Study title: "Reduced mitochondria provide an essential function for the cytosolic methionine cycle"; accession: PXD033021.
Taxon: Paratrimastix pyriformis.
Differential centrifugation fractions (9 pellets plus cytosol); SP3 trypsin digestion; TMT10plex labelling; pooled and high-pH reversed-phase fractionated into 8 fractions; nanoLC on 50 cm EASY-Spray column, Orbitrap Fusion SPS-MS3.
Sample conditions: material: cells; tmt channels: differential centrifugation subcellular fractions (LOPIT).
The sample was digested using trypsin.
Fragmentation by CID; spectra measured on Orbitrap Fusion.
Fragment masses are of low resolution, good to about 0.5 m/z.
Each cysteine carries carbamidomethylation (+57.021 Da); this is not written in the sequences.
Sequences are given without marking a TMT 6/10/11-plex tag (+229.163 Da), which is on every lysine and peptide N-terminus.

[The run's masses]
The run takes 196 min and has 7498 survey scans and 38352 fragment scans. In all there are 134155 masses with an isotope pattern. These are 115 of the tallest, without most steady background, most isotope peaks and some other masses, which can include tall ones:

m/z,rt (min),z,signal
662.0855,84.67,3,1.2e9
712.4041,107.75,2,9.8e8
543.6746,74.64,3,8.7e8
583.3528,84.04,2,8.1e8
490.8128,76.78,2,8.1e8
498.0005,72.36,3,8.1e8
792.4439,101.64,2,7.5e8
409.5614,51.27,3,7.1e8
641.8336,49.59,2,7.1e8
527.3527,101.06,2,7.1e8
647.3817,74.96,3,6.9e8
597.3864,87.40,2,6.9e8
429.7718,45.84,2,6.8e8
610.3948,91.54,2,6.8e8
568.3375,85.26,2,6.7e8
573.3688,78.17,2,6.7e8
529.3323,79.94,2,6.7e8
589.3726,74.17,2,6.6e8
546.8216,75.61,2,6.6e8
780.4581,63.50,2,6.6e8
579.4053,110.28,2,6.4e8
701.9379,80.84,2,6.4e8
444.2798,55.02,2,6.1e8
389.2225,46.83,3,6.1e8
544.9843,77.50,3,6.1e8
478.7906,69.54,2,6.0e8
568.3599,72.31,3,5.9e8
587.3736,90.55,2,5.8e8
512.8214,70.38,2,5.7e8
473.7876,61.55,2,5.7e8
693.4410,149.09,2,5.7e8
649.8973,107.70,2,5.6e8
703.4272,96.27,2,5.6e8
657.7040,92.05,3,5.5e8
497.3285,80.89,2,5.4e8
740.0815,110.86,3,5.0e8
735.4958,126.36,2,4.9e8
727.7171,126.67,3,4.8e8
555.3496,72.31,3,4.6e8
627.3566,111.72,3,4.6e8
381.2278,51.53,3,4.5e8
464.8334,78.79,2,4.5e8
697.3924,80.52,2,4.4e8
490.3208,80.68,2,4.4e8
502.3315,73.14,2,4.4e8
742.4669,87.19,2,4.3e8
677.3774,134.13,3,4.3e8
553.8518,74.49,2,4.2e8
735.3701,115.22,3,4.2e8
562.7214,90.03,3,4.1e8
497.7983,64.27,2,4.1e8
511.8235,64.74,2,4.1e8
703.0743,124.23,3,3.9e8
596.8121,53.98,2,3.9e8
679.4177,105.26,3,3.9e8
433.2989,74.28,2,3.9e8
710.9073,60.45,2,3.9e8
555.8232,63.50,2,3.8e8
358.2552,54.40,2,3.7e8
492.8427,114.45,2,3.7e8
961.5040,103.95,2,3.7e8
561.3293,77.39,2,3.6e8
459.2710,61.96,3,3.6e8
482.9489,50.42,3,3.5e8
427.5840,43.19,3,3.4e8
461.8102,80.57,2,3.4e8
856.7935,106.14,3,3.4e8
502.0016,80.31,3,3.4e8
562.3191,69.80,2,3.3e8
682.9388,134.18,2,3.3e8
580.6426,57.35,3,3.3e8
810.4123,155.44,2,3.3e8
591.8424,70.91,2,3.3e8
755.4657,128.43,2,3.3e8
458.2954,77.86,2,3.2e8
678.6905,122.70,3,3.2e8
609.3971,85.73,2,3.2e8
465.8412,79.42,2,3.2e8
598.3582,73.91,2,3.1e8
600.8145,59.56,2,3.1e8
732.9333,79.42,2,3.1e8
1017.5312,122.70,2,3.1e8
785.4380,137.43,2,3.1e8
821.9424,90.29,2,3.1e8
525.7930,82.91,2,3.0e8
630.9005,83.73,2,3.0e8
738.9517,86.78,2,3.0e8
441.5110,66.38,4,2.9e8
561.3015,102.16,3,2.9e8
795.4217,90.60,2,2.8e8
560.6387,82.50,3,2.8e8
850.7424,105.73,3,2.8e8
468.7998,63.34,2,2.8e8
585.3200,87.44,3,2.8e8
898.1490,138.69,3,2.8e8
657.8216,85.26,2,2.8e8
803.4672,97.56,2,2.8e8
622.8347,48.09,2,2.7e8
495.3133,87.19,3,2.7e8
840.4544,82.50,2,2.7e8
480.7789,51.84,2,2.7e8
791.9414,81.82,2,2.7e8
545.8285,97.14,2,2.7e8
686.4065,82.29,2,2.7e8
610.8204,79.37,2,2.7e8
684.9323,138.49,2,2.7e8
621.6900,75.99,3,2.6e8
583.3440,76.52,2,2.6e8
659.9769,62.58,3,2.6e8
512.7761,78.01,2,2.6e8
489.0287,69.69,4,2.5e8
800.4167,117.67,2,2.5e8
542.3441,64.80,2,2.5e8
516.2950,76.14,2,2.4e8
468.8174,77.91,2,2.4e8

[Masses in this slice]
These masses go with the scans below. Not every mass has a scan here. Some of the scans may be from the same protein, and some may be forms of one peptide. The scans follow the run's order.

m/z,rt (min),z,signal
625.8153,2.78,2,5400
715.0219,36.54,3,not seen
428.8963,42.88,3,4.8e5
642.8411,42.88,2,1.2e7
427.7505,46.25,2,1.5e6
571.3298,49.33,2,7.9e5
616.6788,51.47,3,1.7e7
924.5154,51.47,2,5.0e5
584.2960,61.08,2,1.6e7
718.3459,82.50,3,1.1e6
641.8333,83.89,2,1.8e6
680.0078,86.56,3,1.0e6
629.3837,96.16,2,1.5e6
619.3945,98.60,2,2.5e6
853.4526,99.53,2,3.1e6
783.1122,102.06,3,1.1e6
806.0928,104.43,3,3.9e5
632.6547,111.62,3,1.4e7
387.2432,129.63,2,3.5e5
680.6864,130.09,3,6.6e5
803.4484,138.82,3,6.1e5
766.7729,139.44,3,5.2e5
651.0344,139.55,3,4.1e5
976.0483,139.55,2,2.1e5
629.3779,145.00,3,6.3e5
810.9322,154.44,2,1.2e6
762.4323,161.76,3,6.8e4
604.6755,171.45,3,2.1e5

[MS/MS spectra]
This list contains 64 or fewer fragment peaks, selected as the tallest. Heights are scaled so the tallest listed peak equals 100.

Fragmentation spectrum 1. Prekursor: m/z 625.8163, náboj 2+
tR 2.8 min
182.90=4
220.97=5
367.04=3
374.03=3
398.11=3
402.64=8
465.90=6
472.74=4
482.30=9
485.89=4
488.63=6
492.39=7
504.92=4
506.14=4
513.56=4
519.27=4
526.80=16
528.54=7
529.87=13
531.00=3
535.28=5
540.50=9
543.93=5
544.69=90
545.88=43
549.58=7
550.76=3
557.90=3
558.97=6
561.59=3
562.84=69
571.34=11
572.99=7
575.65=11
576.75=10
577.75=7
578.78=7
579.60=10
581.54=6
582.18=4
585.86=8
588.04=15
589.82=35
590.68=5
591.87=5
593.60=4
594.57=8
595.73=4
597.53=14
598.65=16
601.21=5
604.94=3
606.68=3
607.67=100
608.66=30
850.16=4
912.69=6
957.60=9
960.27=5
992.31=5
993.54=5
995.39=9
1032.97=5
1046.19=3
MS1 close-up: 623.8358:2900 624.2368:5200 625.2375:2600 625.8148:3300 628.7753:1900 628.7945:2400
Ions assigned: -
Putative peptide: no peptide assigned

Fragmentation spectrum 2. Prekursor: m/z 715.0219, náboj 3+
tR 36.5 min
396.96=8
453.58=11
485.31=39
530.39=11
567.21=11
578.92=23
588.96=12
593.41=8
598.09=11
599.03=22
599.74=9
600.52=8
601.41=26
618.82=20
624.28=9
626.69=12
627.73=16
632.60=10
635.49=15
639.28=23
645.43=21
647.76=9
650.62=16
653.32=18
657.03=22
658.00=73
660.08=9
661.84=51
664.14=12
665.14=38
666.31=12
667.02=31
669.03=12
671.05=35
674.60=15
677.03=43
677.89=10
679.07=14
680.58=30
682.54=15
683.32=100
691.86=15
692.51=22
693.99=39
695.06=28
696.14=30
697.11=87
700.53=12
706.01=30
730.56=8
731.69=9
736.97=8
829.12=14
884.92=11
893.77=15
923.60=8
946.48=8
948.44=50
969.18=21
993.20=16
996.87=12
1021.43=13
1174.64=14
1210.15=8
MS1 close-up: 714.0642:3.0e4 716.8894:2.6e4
Ions assigned: -
Putative peptide: no confident match

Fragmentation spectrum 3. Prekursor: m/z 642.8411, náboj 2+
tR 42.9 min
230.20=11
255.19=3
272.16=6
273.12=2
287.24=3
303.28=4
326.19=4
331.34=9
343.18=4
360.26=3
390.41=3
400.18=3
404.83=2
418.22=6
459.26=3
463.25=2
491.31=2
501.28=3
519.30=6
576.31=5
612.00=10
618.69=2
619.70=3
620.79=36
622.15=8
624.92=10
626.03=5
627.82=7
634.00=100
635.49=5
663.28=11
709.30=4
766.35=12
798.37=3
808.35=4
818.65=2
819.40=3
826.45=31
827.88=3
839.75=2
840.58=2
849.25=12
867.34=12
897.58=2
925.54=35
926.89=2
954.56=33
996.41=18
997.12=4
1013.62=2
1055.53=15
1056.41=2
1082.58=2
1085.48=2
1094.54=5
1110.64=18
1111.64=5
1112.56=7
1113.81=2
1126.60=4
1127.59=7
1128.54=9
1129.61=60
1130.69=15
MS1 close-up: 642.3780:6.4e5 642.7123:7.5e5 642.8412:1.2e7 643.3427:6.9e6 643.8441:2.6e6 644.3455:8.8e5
Ions assigned:
360.26 y3 +ANR
459.26 y4 +V
622.15 y5 +Y
709.30 y6 +S
766.35 y7 +G
867.34 y8 +T
954.56 y9 +S
331.34 b1 +T
418.22 b2 +S
519.30 b3 +T
576.31 b4 +G
663.28 b5 +S
826.45 b6 +Y
925.54 b7 +V
996.41 b8 +A
1110.64 b9 +N
272.16 y2-NH3
343.18 y3-NH3
849.25 y8-H2O
400.18 b2-H2O
501.28 b3-H2O
808.35 b6-H2O
303.28 a1
390.41 a2
491.31 a3
798.37 a6
634.00 p-H2O++
1111.64 b9 isotope
Putative peptide: TSTGSYVANR
ID confidence: very strong
Protein: proteasome endopeptidase complex (PAPYR_6527, A0ABQ8UHD8)

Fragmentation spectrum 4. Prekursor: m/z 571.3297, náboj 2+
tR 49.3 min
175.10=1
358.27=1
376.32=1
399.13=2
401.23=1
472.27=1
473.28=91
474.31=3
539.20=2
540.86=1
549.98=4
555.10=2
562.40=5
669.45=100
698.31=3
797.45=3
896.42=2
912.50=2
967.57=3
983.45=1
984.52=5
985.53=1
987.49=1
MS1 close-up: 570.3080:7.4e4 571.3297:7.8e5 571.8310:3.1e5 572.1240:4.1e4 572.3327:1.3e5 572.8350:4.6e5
Ions assigned:
175.10 y1 +R
669.45 y6
358.27 b2 +GA
473.28 b3 +D
698.31 b5 +PQ
797.45 b6 +V
967.57 b8 +VA
562.40 p-H2O++
474.31 b3 isotope
Putative peptide: GADPQVVAR
ID confidence: strong
Protein: Kinesin family member 7 (PAPYR_1906, A0ABQ8UW36)

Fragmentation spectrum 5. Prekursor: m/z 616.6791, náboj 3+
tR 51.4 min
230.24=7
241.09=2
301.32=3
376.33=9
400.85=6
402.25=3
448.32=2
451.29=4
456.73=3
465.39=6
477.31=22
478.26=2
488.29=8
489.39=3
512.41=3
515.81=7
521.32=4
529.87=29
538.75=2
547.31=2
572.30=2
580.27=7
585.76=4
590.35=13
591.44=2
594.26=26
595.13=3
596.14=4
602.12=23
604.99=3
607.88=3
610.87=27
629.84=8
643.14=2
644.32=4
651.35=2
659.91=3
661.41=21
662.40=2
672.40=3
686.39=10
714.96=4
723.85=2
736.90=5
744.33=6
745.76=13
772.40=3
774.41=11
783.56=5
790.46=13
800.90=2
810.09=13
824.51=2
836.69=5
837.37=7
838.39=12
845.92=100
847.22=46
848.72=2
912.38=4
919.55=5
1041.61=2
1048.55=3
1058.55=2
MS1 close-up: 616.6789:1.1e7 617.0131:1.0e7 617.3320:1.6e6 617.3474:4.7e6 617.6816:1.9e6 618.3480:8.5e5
Ions assigned:
376.33 y1 +K
477.31 y2 +T
590.35 y3 +L
661.41 y4 +A
790.46 y5 +E
919.55 y6 +E
1048.55 y7 +E
659.91 y9++ +NR
723.85 y10++ +Q
774.41 y11++ +T
301.32 b1 +A
402.25 b2 +T
644.32 b4 +QN
400.85 b5++ +R
465.39 b6++ +E
1058.55 b7 +E
529.87 b7++
629.84 b9++ +EA
686.39 b10++ +L
736.90 b11++ +T
610.87 p-H2O+++
478.26 y2 isotope
591.44 y3 isotope
662.40 y4 isotope
Putative peptide: ATQNREEEALTK
ID confidence: very strong
Protein: Clathrin light chain (PAPYR_3623, A0ABQ8UPM2)

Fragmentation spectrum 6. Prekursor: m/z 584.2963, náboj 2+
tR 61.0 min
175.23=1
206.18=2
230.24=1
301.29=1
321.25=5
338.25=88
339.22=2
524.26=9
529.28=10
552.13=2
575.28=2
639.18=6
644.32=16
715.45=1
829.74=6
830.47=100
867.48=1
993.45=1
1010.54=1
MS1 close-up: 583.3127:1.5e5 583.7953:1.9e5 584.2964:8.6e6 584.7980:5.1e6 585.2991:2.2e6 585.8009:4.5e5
Ions assigned:
175.23 y1 +R
338.25 y2 +Y
524.26 y4 +AD
639.18 y5 +D
867.48 y7 +LD
301.29 b1 +A
529.28 b3 +LD
644.32 b4 +D
715.45 b5 +A
830.47 b6 +D
993.45 b7 +Y
321.25 y2-NH3
Putative peptide: ALDDADYR
ID confidence: very strong
Protein: Maspardin (PAPYR_4260, A0ABQ8UPT6)

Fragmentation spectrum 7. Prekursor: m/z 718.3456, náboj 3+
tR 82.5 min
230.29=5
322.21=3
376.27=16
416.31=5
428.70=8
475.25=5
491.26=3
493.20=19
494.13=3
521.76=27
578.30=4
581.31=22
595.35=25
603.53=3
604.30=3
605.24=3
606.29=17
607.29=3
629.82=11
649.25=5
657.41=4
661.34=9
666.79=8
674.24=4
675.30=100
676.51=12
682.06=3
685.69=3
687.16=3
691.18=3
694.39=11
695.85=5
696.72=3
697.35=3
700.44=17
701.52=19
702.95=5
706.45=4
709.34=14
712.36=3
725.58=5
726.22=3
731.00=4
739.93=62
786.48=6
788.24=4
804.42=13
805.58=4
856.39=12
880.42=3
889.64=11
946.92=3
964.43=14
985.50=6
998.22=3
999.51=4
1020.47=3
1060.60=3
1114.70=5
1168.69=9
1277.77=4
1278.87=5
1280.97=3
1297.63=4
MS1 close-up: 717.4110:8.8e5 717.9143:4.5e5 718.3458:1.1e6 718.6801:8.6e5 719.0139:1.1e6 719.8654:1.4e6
Ions assigned:
376.27 y1 +K
491.26 y2 +D
804.42 y5 +EPS
964.43 y6 +C
1168.69 y8 +GF
1297.63 y9 +E
649.25 y9++
475.25 b2 +NM
606.29 b3 +M
856.39 b5 +IH
428.70 b5++
985.50 b6 +E
493.20 b6++
521.76 b7++ +G
595.35 b8++ +F
739.93 b10++ +CE
889.64 b13++ +PSD
657.41 y4-H2O
786.48 y5-H2O
675.30 y4 or b9++
607.29 b3 isotope
805.58 y5 isotope
Putative peptide: NMMIHEGFCEPSDK
ID confidence: very strong
Protein: TKL protein kinase (PAPYR_2362, A0ABQ8USJ7)

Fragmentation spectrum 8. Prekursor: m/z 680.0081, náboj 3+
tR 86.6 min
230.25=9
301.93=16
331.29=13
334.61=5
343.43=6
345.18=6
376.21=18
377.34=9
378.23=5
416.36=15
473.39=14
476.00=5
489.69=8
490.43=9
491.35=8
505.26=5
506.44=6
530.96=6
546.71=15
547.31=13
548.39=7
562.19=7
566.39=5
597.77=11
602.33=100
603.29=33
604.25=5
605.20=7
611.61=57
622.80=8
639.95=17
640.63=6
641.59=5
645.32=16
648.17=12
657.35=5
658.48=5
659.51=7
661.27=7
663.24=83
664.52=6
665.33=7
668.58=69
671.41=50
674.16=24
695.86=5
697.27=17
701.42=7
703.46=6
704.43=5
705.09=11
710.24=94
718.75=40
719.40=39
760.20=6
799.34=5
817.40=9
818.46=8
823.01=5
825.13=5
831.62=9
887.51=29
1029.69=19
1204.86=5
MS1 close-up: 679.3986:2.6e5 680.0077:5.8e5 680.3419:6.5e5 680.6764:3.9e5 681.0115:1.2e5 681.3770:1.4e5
Ions assigned:
376.21 y1 +K
505.26 y2 +E
602.33 y3 +P
301.93 y3++
703.46 y4 +T
817.40 y6 +GG
530.96 y8++ +NE
345.18 b1 +D
334.61 b3++ +WH
416.36 b4++ +Y
489.69 b5++ +F
546.71 b6++ +N
611.61 b7++ +E
639.95 b8++ +G
668.58 b9++ +G
718.75 b10++ +T
710.24 b10-H2O++ or b10-NH3++
831.62 b12++ or b4
674.16 p-H2O+++
603.29 y3 isotope
Putative peptide: DWHYFNEGGTPEK
ID confidence: very strong
Protein: Uncharacterized protein (PAPYR_6799, A0ABQ8UEF0)

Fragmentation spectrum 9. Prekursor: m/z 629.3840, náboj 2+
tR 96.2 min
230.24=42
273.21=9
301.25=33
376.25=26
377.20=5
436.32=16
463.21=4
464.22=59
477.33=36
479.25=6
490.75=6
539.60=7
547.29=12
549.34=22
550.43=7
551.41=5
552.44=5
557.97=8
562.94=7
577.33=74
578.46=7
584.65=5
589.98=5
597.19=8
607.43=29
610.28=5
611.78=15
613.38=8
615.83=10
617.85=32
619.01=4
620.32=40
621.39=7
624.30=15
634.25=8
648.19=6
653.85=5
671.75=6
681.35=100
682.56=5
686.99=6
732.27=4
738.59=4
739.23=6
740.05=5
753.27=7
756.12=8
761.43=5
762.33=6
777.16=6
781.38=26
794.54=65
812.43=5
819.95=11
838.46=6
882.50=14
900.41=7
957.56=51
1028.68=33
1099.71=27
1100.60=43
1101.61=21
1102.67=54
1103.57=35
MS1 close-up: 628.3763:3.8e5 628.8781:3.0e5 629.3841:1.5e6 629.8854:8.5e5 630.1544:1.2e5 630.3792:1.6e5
Ions assigned:
376.25 y1 +K
477.33 y2 +T
624.30 y3 +F
681.35 y4 +G
794.54 y5 +L
957.56 y6 +Y
479.25 y6++
301.25 b1 +A
464.22 b2 +Y
577.33 b3 +L
634.25 b4 +G
781.38 b5 +F
882.50 b6 +T
607.43 y3-NH3
273.21 a1
436.32 a2
549.34 a3
620.32 p-H2O++
377.20 y1 isotope
578.46 b3 isotope
Putative peptide: AYLGFTK
ID confidence: very strong
Protein: MYND-type domain-containing protein (PAPYR_397, A0ABQ8UVL0)

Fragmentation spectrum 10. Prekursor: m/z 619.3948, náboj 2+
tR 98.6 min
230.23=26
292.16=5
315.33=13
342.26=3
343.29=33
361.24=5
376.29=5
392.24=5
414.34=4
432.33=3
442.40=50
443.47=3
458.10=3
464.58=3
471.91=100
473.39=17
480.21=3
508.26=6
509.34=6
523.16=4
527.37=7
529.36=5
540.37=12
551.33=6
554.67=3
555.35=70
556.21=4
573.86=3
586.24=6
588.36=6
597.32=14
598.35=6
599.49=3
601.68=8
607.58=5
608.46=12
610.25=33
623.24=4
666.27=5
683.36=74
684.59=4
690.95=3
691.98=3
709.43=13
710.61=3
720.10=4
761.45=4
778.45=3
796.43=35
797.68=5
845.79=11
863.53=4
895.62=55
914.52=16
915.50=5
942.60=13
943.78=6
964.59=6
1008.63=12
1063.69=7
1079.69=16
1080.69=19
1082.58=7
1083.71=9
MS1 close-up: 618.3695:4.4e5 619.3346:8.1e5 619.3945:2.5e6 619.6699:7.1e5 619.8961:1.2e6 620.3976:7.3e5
Ions assigned:
432.33 y4
529.36 y5 +P
586.24 y6 +G
683.36 y7 +P
342.26 y7++
796.43 y8 +L
895.62 y9 +V
343.29 b1 +L
442.40 b2 +V
555.35 b3 +L
709.43 b5 +PG
863.53 b7 +PG
964.59 b8 +T
1063.69 b9 +V
666.27 y7-NH3
315.33 a1
527.37 a3
610.25 p-H2O++
443.47 b2 isotope
556.21 b3 isotope
710.61 b5 isotope
Putative peptide: LVLPGPGTVR
ID confidence: very strong
Protein: Versican core protein (PAPYR_8895, A0ABQ8UFD5)

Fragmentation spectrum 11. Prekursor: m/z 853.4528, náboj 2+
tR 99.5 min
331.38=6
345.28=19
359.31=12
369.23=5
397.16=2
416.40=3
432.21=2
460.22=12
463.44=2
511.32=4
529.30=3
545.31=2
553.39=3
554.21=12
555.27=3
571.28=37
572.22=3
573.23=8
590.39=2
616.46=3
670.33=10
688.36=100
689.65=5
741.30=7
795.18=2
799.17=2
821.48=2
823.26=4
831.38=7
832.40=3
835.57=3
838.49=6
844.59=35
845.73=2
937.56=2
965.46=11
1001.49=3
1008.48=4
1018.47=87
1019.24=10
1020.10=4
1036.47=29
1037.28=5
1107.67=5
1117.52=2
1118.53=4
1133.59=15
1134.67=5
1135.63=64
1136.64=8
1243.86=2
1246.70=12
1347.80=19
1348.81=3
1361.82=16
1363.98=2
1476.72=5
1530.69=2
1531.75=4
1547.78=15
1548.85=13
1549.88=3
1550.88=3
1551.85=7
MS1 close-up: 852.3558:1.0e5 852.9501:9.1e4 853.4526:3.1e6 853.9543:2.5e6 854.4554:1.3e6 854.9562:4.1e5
Ions assigned:
345.28 y3 +GLR
571.28 y5 +PE
741.30 y7 +AV
1018.47 y9 +YN
1133.59 y10 +D
1246.70 y11 +L
1347.80 y12 +T
359.31 b1 +E
460.22 b2 +T
573.23 b3 +L
688.36 b4 +D
965.46 b6 +YN
1036.47 b7 +A
1135.63 b8 +V
1361.82 b10 +PE
1531.75 b12 +GL
553.39 y5-H2O
554.21 y5-NH3
838.49 y8-NH3
1001.49 y9-NH3
1117.52 b8-H2O
1118.53 b8-NH3
331.38 a1
432.21 a2
545.31 a3
1008.48 a7
1107.67 a8
670.33 y6 or b4-H2O
844.59 p-H2O++
572.22 y5 isotope
1037.28 b7 isotope
1134.67 y10 isotope
1136.64 b8 isotope
1348.81 y12 isotope
Putative peptide: ETLDYNAVPEGLR
ID confidence: very strong
Protein: Maspardin (PAPYR_4260, A0ABQ8UPT6)

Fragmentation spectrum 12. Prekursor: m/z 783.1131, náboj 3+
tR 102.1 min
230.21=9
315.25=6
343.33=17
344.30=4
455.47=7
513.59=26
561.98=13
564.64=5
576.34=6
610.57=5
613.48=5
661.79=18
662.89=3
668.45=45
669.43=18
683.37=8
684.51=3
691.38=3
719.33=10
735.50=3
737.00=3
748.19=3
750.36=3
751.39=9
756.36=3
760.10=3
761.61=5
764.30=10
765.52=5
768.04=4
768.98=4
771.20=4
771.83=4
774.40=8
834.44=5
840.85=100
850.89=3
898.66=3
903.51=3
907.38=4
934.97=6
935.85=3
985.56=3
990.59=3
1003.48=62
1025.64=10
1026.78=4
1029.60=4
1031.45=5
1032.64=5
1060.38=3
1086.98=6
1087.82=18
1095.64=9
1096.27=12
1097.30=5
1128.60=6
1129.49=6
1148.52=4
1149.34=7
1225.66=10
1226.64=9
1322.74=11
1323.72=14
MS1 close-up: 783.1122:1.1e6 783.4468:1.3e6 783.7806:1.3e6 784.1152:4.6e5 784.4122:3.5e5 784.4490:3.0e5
Ions assigned:
1031.45 y9
1128.60 y10 +P
1225.66 y11 +P
613.48 y11++
1322.74 y12 +P
661.79 y12++
840.85 y13++ +K
1003.48 y16++ +PLD
343.33 b1 +L
668.45 b4 +PLD
1025.64 b5 +K
513.59 b5++
561.98 b6++ +P
610.57 b7++ +P
1029.60 b15++
315.25 a1
669.43 b4 isotope
1026.78 b5 isotope
Putative peptide: LPLDKPPPPTLGQNMDR
ID confidence: very strong
Protein: Guanine exchange factor for Rac 30 (PAPYR_3064, A0ABQ8UPQ0)

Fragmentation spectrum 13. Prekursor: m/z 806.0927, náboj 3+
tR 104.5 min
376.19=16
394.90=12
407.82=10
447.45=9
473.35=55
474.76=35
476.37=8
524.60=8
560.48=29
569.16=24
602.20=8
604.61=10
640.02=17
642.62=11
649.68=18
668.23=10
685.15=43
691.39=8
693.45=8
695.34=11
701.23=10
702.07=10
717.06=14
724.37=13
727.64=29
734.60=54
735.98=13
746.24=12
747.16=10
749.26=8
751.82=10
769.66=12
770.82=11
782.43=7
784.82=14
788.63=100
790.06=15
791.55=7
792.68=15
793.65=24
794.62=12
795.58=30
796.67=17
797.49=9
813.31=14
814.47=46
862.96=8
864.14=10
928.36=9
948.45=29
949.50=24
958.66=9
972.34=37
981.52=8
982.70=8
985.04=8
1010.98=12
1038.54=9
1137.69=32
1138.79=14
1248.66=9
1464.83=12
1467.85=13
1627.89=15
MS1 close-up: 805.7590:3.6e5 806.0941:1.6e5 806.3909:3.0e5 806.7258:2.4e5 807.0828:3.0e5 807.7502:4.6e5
Ions assigned:
376.19 y1 +K
473.35 y2 +P
560.48 y3 +S
691.39 y4 +M
788.63 y5 +P
394.90 y5++
948.45 y6 +C
474.76 y6++
524.60 y7++ +V
640.02 y9++ +CA
602.20 b4
813.31 b6 +PN
981.52 b8 +PA
1038.54 b9 +G
1137.69 b10 +V
649.68 b11++ +C
685.15 b12++ +A
1467.85 b13 +V
734.60 b13++
1627.89 b14 +C
814.47 b14++
862.96 b15++ +P
928.36 b16++ +M
972.34 b17++ +S
795.58 b6-H2O
796.67 b6-H2O isotope
1138.79 b10 isotope
Putative peptide: IATSPNPAGVCAVCPMSPK with an M+1 precursor
ID confidence: very strong
Protein: Autophagy-related protein 18d (PAPYR_11506, A0ABQ8U8H3)

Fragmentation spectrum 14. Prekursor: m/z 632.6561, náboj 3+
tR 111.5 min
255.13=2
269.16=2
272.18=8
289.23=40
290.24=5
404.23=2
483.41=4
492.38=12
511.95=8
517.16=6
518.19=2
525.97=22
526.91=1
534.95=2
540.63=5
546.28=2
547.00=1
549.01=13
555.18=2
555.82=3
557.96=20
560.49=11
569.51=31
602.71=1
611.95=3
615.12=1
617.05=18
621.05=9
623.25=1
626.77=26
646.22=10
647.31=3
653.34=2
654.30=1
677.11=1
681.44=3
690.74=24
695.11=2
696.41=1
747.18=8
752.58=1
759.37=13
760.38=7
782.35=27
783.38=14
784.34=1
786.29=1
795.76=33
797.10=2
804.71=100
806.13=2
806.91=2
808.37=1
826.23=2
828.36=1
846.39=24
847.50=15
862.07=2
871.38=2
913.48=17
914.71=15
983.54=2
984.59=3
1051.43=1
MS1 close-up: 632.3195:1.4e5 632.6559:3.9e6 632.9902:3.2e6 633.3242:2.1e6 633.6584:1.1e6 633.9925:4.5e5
Ions assigned:
289.23 y2 +NR
404.23 y3 +D
517.16 y4 +L
646.22 y5 +E
759.37 y6 +L
846.39 y7 +S
983.54 y8 +H
492.38 y8++
557.96 y9++ +M
653.34 b3 +YFL
782.35 b4 +E
913.48 b5 +M
525.97 b6++ +H
569.51 b7++ +S
690.74 b9++ +LE
747.18 b10++ +L
804.71 b11++ +D
272.18 y2-NH3
483.41 y8-H2O++
560.49 b7-H2O++
617.05 b8-H2O++
681.44 b9-H2O++
626.77 p-H2O+++
518.19 y4 isotope
647.31 y5 isotope
654.30 b3 isotope
760.38 y6 isotope
783.38 b4 isotope
847.50 y7 isotope
Putative peptide: YFLEMHSLELDNR
ID confidence: very strong
Protein: proteasome endopeptidase complex (PAPYR_6527, A0ABQ8UHD8)

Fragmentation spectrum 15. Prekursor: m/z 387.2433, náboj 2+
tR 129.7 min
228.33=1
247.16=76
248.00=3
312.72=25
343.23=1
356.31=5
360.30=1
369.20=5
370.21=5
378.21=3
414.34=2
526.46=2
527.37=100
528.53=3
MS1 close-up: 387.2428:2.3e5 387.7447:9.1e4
Ions assigned: -
Putative peptide: not identified

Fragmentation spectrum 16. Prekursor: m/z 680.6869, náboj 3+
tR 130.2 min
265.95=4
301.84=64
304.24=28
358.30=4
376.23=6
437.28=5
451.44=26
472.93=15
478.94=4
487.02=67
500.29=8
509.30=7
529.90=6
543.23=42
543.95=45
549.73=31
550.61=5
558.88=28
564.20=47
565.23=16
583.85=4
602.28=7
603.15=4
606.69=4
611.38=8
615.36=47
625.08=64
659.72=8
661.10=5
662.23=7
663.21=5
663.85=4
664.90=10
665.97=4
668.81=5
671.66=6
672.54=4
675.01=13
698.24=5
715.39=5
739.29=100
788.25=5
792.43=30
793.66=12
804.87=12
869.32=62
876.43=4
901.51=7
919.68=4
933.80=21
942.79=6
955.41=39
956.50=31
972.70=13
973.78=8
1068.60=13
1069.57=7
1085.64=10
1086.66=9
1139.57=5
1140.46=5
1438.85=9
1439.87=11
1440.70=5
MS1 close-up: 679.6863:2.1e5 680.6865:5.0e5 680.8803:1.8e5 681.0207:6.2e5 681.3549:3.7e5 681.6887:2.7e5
Ions assigned:
304.24 y2 +ER
564.20 y4 +ME
792.43 y6 +LD
955.41 y7 +Y
1068.60 y8 +I
1139.57 y9 +A
1438.85 y11 +LW
602.28 b3 +RTD
301.84 b3++
715.39 b4 +L
901.51 b5 +W
451.44 b5++
972.70 b6 +A
487.02 b6++
1085.64 b7 +I
543.23 b7++
625.08 b8++ +Y
739.29 b10++ +LD
804.87 b11++ +M
869.32 b12++ +E
933.80 b13++ +E
662.23 y5-NH3
675.01 p-H2O+++
565.23 y4 isotope
973.78 b6 isotope
1069.57 y8 isotope
Putative peptide: RTDLWAIYLDMEER
ID confidence: very strong
Protein: Uncharacterized protein (PAPYR_12889, A0ABQ8U154)

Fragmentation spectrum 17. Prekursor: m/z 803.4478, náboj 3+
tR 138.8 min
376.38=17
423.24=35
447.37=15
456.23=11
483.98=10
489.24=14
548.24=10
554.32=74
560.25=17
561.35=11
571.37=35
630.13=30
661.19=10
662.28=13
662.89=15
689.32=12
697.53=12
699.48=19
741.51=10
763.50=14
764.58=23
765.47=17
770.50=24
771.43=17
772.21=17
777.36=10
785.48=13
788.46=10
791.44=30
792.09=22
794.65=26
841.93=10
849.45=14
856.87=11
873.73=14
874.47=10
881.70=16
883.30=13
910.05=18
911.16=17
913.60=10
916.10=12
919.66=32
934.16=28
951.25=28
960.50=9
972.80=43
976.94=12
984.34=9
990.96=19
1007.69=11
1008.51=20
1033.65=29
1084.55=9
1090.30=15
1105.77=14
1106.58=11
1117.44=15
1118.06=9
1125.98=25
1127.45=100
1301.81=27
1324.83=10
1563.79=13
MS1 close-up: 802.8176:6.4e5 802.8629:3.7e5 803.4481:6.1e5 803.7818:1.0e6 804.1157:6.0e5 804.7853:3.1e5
Ions assigned:
423.24 y5++
960.50 y6 +D
554.32 y7++ +F
763.50 y11++
919.66 y14++ +QAI
976.94 y15++ +D
1033.65 y16++ +L
456.23 b2 +LL
571.37 b3 +D
699.48 b4 +Q
770.50 b5 +A
1301.81 b10
1563.79 b12 +FD
1118.06 b16++
Putative peptide: LLDQAITMADFDEAIKR
ID confidence: very strong
Protein: Ribosome biogenesis ATPase RIX7 (PAPYR_3578, A0ABQ8US64)

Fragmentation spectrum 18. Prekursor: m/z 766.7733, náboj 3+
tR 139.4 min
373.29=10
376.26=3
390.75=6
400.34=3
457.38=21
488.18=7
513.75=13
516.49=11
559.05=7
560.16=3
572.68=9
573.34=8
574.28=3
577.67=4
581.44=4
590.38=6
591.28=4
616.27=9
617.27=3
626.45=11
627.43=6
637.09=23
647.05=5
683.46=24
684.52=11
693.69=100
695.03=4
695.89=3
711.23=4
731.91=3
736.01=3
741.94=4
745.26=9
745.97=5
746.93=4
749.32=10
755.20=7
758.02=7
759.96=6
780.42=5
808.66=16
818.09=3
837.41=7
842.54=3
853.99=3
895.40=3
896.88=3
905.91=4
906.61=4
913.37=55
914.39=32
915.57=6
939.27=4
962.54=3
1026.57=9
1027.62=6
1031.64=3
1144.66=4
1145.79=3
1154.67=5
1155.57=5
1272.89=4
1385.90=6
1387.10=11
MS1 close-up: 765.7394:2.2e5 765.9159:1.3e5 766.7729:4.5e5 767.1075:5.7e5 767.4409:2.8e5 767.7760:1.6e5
Ions assigned:
373.29 y3 +PTR
488.18 y4 +D
616.27 y6 +GA
745.26 y7 +E
913.37 y9 +PA
457.38 y9++
1026.57 y10 +L
513.75 y10++
1154.67 y11 +Q
759.96 y15++
808.66 y16++ +P
400.34 b2 +AV
626.45 b4 +LL
683.46 b5 +G
780.42 b6 +P
1031.64 b9 +PPG
516.49 b9++
1144.66 b10 +L
572.68 b10++
1272.89 b11 +Q
637.09 b11++
1385.90 b12 +L
693.69 b12++
741.94 b13++ +P
895.40 y9-H2O
617.27 y6 isotope
684.52 b5 isotope
914.39 y9 isotope
1027.62 y10 isotope
1145.79 b10 isotope
1155.57 y11 isotope
Putative peptide: AVLLGPPPGLQLPAEGADPTR
ID confidence: very strong
Protein: Guanine exchange factor for Rac 30 (PAPYR_3064, A0ABQ8UPQ0)

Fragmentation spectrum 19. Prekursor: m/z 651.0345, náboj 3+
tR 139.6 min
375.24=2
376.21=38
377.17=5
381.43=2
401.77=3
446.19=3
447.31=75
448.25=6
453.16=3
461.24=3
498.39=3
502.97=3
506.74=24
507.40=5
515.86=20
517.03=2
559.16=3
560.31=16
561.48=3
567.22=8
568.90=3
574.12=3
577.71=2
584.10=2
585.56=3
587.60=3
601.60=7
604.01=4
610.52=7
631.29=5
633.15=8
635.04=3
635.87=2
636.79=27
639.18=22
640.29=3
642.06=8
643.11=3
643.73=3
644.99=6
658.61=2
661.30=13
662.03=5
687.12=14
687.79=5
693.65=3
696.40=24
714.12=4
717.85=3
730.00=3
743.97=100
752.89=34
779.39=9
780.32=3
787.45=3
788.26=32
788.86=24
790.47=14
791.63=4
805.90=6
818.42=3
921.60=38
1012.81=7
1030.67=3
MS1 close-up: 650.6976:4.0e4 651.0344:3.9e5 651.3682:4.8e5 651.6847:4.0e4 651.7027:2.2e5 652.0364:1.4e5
Ions assigned:
376.21 y1 +K
447.31 y2 +A
560.31 y3 +L
661.30 y4 +T
1030.67 y8
515.86 y8++
790.47 b4
921.60 b5 +M
696.40 b10++
752.89 b11++ +L
788.26 b12++ +A
506.74 y8-H2O++
636.79 b9-H2O++
743.97 b11-H2O++
779.39 b12-H2O++
377.17 y1 isotope
448.25 y2 isotope
561.48 y3 isotope
791.63 b4 isotope
Putative peptide: LWNFMPNSATLAK
ID confidence: very strong
Protein: Carboxylic ester hydrolase (PAPYR_3443, A0ABQ8UQT9)

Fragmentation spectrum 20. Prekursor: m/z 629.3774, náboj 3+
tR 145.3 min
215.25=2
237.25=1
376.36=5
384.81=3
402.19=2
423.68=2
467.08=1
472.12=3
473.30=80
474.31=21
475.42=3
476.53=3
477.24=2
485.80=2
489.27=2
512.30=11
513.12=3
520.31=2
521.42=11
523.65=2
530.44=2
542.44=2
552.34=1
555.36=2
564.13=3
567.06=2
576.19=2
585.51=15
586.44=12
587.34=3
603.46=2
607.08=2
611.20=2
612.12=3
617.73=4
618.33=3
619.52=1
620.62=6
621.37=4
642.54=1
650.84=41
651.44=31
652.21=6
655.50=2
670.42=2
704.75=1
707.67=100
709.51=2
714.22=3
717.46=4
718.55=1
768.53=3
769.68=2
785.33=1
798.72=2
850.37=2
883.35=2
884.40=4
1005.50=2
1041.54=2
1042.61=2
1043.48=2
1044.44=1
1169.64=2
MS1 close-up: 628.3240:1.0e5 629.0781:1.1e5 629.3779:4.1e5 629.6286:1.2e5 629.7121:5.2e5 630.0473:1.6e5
Ions assigned:
376.36 y1 +K
473.30 y2 +P
586.44 y3 +L
717.46 y4 +M
542.44 b3 +LAQ
768.53 b5 +LL
521.42 b8++ +DSA
1169.64 b9 +Q
585.51 b9++
650.84 b10++ +M
707.67 b11++ +L
512.30 b8-H2O++
474.31 y2 isotope
587.34 y3 isotope
718.55 y4 isotope
Putative peptide: LAQLLDSAQMLPK
ID confidence: very strong
Protein: Guanine exchange factor for Rac 30 (PAPYR_3064, A0ABQ8UPQ0)

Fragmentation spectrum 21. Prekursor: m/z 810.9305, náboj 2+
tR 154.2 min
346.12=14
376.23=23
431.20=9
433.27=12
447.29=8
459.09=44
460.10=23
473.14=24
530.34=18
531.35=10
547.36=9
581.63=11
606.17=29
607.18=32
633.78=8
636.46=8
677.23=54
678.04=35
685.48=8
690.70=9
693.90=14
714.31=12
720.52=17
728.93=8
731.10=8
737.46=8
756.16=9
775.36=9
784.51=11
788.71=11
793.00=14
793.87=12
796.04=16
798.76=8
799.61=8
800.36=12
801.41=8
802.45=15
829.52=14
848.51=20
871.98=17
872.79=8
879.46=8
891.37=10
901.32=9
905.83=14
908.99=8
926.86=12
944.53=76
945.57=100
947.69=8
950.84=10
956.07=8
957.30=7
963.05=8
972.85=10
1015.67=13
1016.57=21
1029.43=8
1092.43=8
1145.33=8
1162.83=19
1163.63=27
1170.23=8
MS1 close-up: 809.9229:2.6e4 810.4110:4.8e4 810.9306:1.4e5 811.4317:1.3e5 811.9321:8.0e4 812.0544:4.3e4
Ions assigned: -
Putative peptide: no reliable match

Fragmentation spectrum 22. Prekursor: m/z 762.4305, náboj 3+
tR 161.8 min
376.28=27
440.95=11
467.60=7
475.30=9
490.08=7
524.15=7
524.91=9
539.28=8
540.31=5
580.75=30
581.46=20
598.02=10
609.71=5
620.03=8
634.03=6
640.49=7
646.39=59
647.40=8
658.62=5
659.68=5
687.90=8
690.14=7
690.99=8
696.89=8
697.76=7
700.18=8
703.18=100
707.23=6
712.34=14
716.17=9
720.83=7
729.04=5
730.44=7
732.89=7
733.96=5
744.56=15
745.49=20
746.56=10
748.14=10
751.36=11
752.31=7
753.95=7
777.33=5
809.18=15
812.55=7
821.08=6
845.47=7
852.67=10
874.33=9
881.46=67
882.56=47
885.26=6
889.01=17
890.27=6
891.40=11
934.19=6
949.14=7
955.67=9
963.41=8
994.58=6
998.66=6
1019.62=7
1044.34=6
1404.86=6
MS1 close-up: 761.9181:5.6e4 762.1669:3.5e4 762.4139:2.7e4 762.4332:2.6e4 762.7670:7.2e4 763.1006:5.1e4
Ions assigned: -
Putative peptide: not identified

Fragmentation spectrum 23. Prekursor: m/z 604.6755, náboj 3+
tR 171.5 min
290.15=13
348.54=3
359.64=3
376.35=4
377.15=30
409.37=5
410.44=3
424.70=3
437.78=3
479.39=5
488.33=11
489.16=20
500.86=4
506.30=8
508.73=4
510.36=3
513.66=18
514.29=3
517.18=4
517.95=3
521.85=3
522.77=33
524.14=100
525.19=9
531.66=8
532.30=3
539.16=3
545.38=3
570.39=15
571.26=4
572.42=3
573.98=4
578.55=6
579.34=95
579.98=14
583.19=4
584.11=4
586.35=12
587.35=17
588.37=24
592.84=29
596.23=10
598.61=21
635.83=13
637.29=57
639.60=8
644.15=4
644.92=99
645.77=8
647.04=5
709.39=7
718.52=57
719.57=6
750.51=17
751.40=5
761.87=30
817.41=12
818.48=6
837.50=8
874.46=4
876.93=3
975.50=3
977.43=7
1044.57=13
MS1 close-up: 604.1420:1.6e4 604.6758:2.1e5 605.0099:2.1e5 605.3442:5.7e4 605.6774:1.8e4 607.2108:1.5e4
Ions assigned:
290.15 y2 +DR
377.15 y3 +S
524.14 y4 +F
637.29 y5 +L
750.51 y6 +L
837.50 y7 +S
817.41 b5
874.46 b6 +G
975.50 b7 +T
488.33 b7++
588.37 b9++ +SL
644.92 b10++ +L
761.87 b12++ +FS
506.30 y4-H2O
1044.57 b8-H2O
522.77 b8-H2O++
579.34 b9-H2O++
635.83 b10-H2O++
718.52 b11++ or b4
598.61 p-H2O+++
525.19 y4 isotope
751.40 y6 isotope
818.48 b5 isotope
Putative peptide: LLDFVGTSLLFSDR
ID confidence: very strong
Protein: Pachytene checkpoint protein 2 (PAPYR_6193, A0ABQ8UJG8)

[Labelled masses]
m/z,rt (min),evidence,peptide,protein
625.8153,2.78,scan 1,not assigned,-
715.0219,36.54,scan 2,not assigned,-
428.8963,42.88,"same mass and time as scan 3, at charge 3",TSTGSYVANR,proteasome endopeptidase complex (A0ABQ8UHD8)
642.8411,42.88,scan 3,TSTGSYVANR,proteasome endopeptidase complex (A0ABQ8UHD8)
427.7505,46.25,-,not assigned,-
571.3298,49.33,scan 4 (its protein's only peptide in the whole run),GADPQVVAR,Kinesin family member 7 (A0ABQ8UW36) (rests on one peptide)
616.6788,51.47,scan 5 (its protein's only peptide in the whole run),ATQNREEEALTK,Clathrin light chain (A0ABQ8UPM2) (rests on one peptide)
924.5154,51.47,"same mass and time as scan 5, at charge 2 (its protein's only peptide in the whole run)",ATQNREEEALTK,Clathrin light chain (A0ABQ8UPM2) (rests on one peptide)
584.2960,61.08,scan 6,ALDDADYR,Maspardin (A0ABQ8UPT6)
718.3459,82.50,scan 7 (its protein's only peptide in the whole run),NMMIHEGFCEPSDK,TKL protein kinase (A0ABQ8USJ7) (rests on one peptide)
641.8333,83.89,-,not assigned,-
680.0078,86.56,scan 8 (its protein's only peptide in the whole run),DWHYFNEGGTPEK,Uncharacterized protein (A0ABQ8UEF0) (rests on one peptide)
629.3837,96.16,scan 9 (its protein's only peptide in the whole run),AYLGFTK,MYND-type domain-containing protein (A0ABQ8UVL0) (rests on one peptide)
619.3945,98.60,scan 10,LVLPGPGTVR,Versican core protein (A0ABQ8UFD5)
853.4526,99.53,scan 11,ETLDYNAVPEGLR,Maspardin (A0ABQ8UPT6)
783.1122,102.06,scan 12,LPLDKPPPPTLGQNMDR,Guanine exchange factor for Rac 30 (A0ABQ8UPQ0)
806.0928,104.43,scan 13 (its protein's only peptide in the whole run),IATSPNPAGVCAVCPMSPK with an M+1 precursor,Autophagy-related protein 18d (A0ABQ8U8H3) (rests on one peptide)
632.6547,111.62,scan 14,YFLEMHSLELDNR,proteasome endopeptidase complex (A0ABQ8UHD8)
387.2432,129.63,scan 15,not assigned,-
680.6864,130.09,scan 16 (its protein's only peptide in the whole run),RTDLWAIYLDMEER,Uncharacterized protein (A0ABQ8U154) (rests on one peptide)
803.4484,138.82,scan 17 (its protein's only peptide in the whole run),LLDQAITMADFDEAIKR,Ribosome biogenesis ATPase RIX7 (A0ABQ8US64) (rests on one peptide)
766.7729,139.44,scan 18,AVLLGPPPGLQLPAEGADPTR,Guanine exchange factor for Rac 30 (A0ABQ8UPQ0)
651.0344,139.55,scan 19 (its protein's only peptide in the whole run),LWNFMPNSATLAK,Carboxylic ester hydrolase (A0ABQ8UQT9) (rests on one peptide)
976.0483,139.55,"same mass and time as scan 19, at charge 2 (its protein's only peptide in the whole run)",LWNFMPNSATLAK,Carboxylic ester hydrolase (A0ABQ8UQT9) (rests on one peptide)
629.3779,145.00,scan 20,LAQLLDSAQMLPK,Guanine exchange factor for Rac 30 (A0ABQ8UPQ0)
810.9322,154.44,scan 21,not assigned,-
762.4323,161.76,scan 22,not assigned,-
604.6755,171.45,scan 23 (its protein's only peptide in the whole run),LLDFVGTSLLFSDR,Pachytene checkpoint protein 2 (A0ABQ8UJG8) (rests on one peptide)

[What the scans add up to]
- Scans 3 and 14: 2 peptides of proteasome endopeptidase complex (PAPYR_6527, A0ABQ8UHD8). These scans cover residues 44-53 and 85-97 of its 266 residues.
- Scans 6 and 11: 2 peptides of Maspardin (PAPYR_4260, A0ABQ8UPT6). These scans cover residues 13-20 and 227-239 of its 386 residues.
- Scans 12, 18 and 20: 3 peptides of Guanine exchange factor for Rac 30 (PAPYR_3064, A0ABQ8UPQ0). These scans cover residues 40-56, 610-630 and 1145-1157 of its 1560 residues.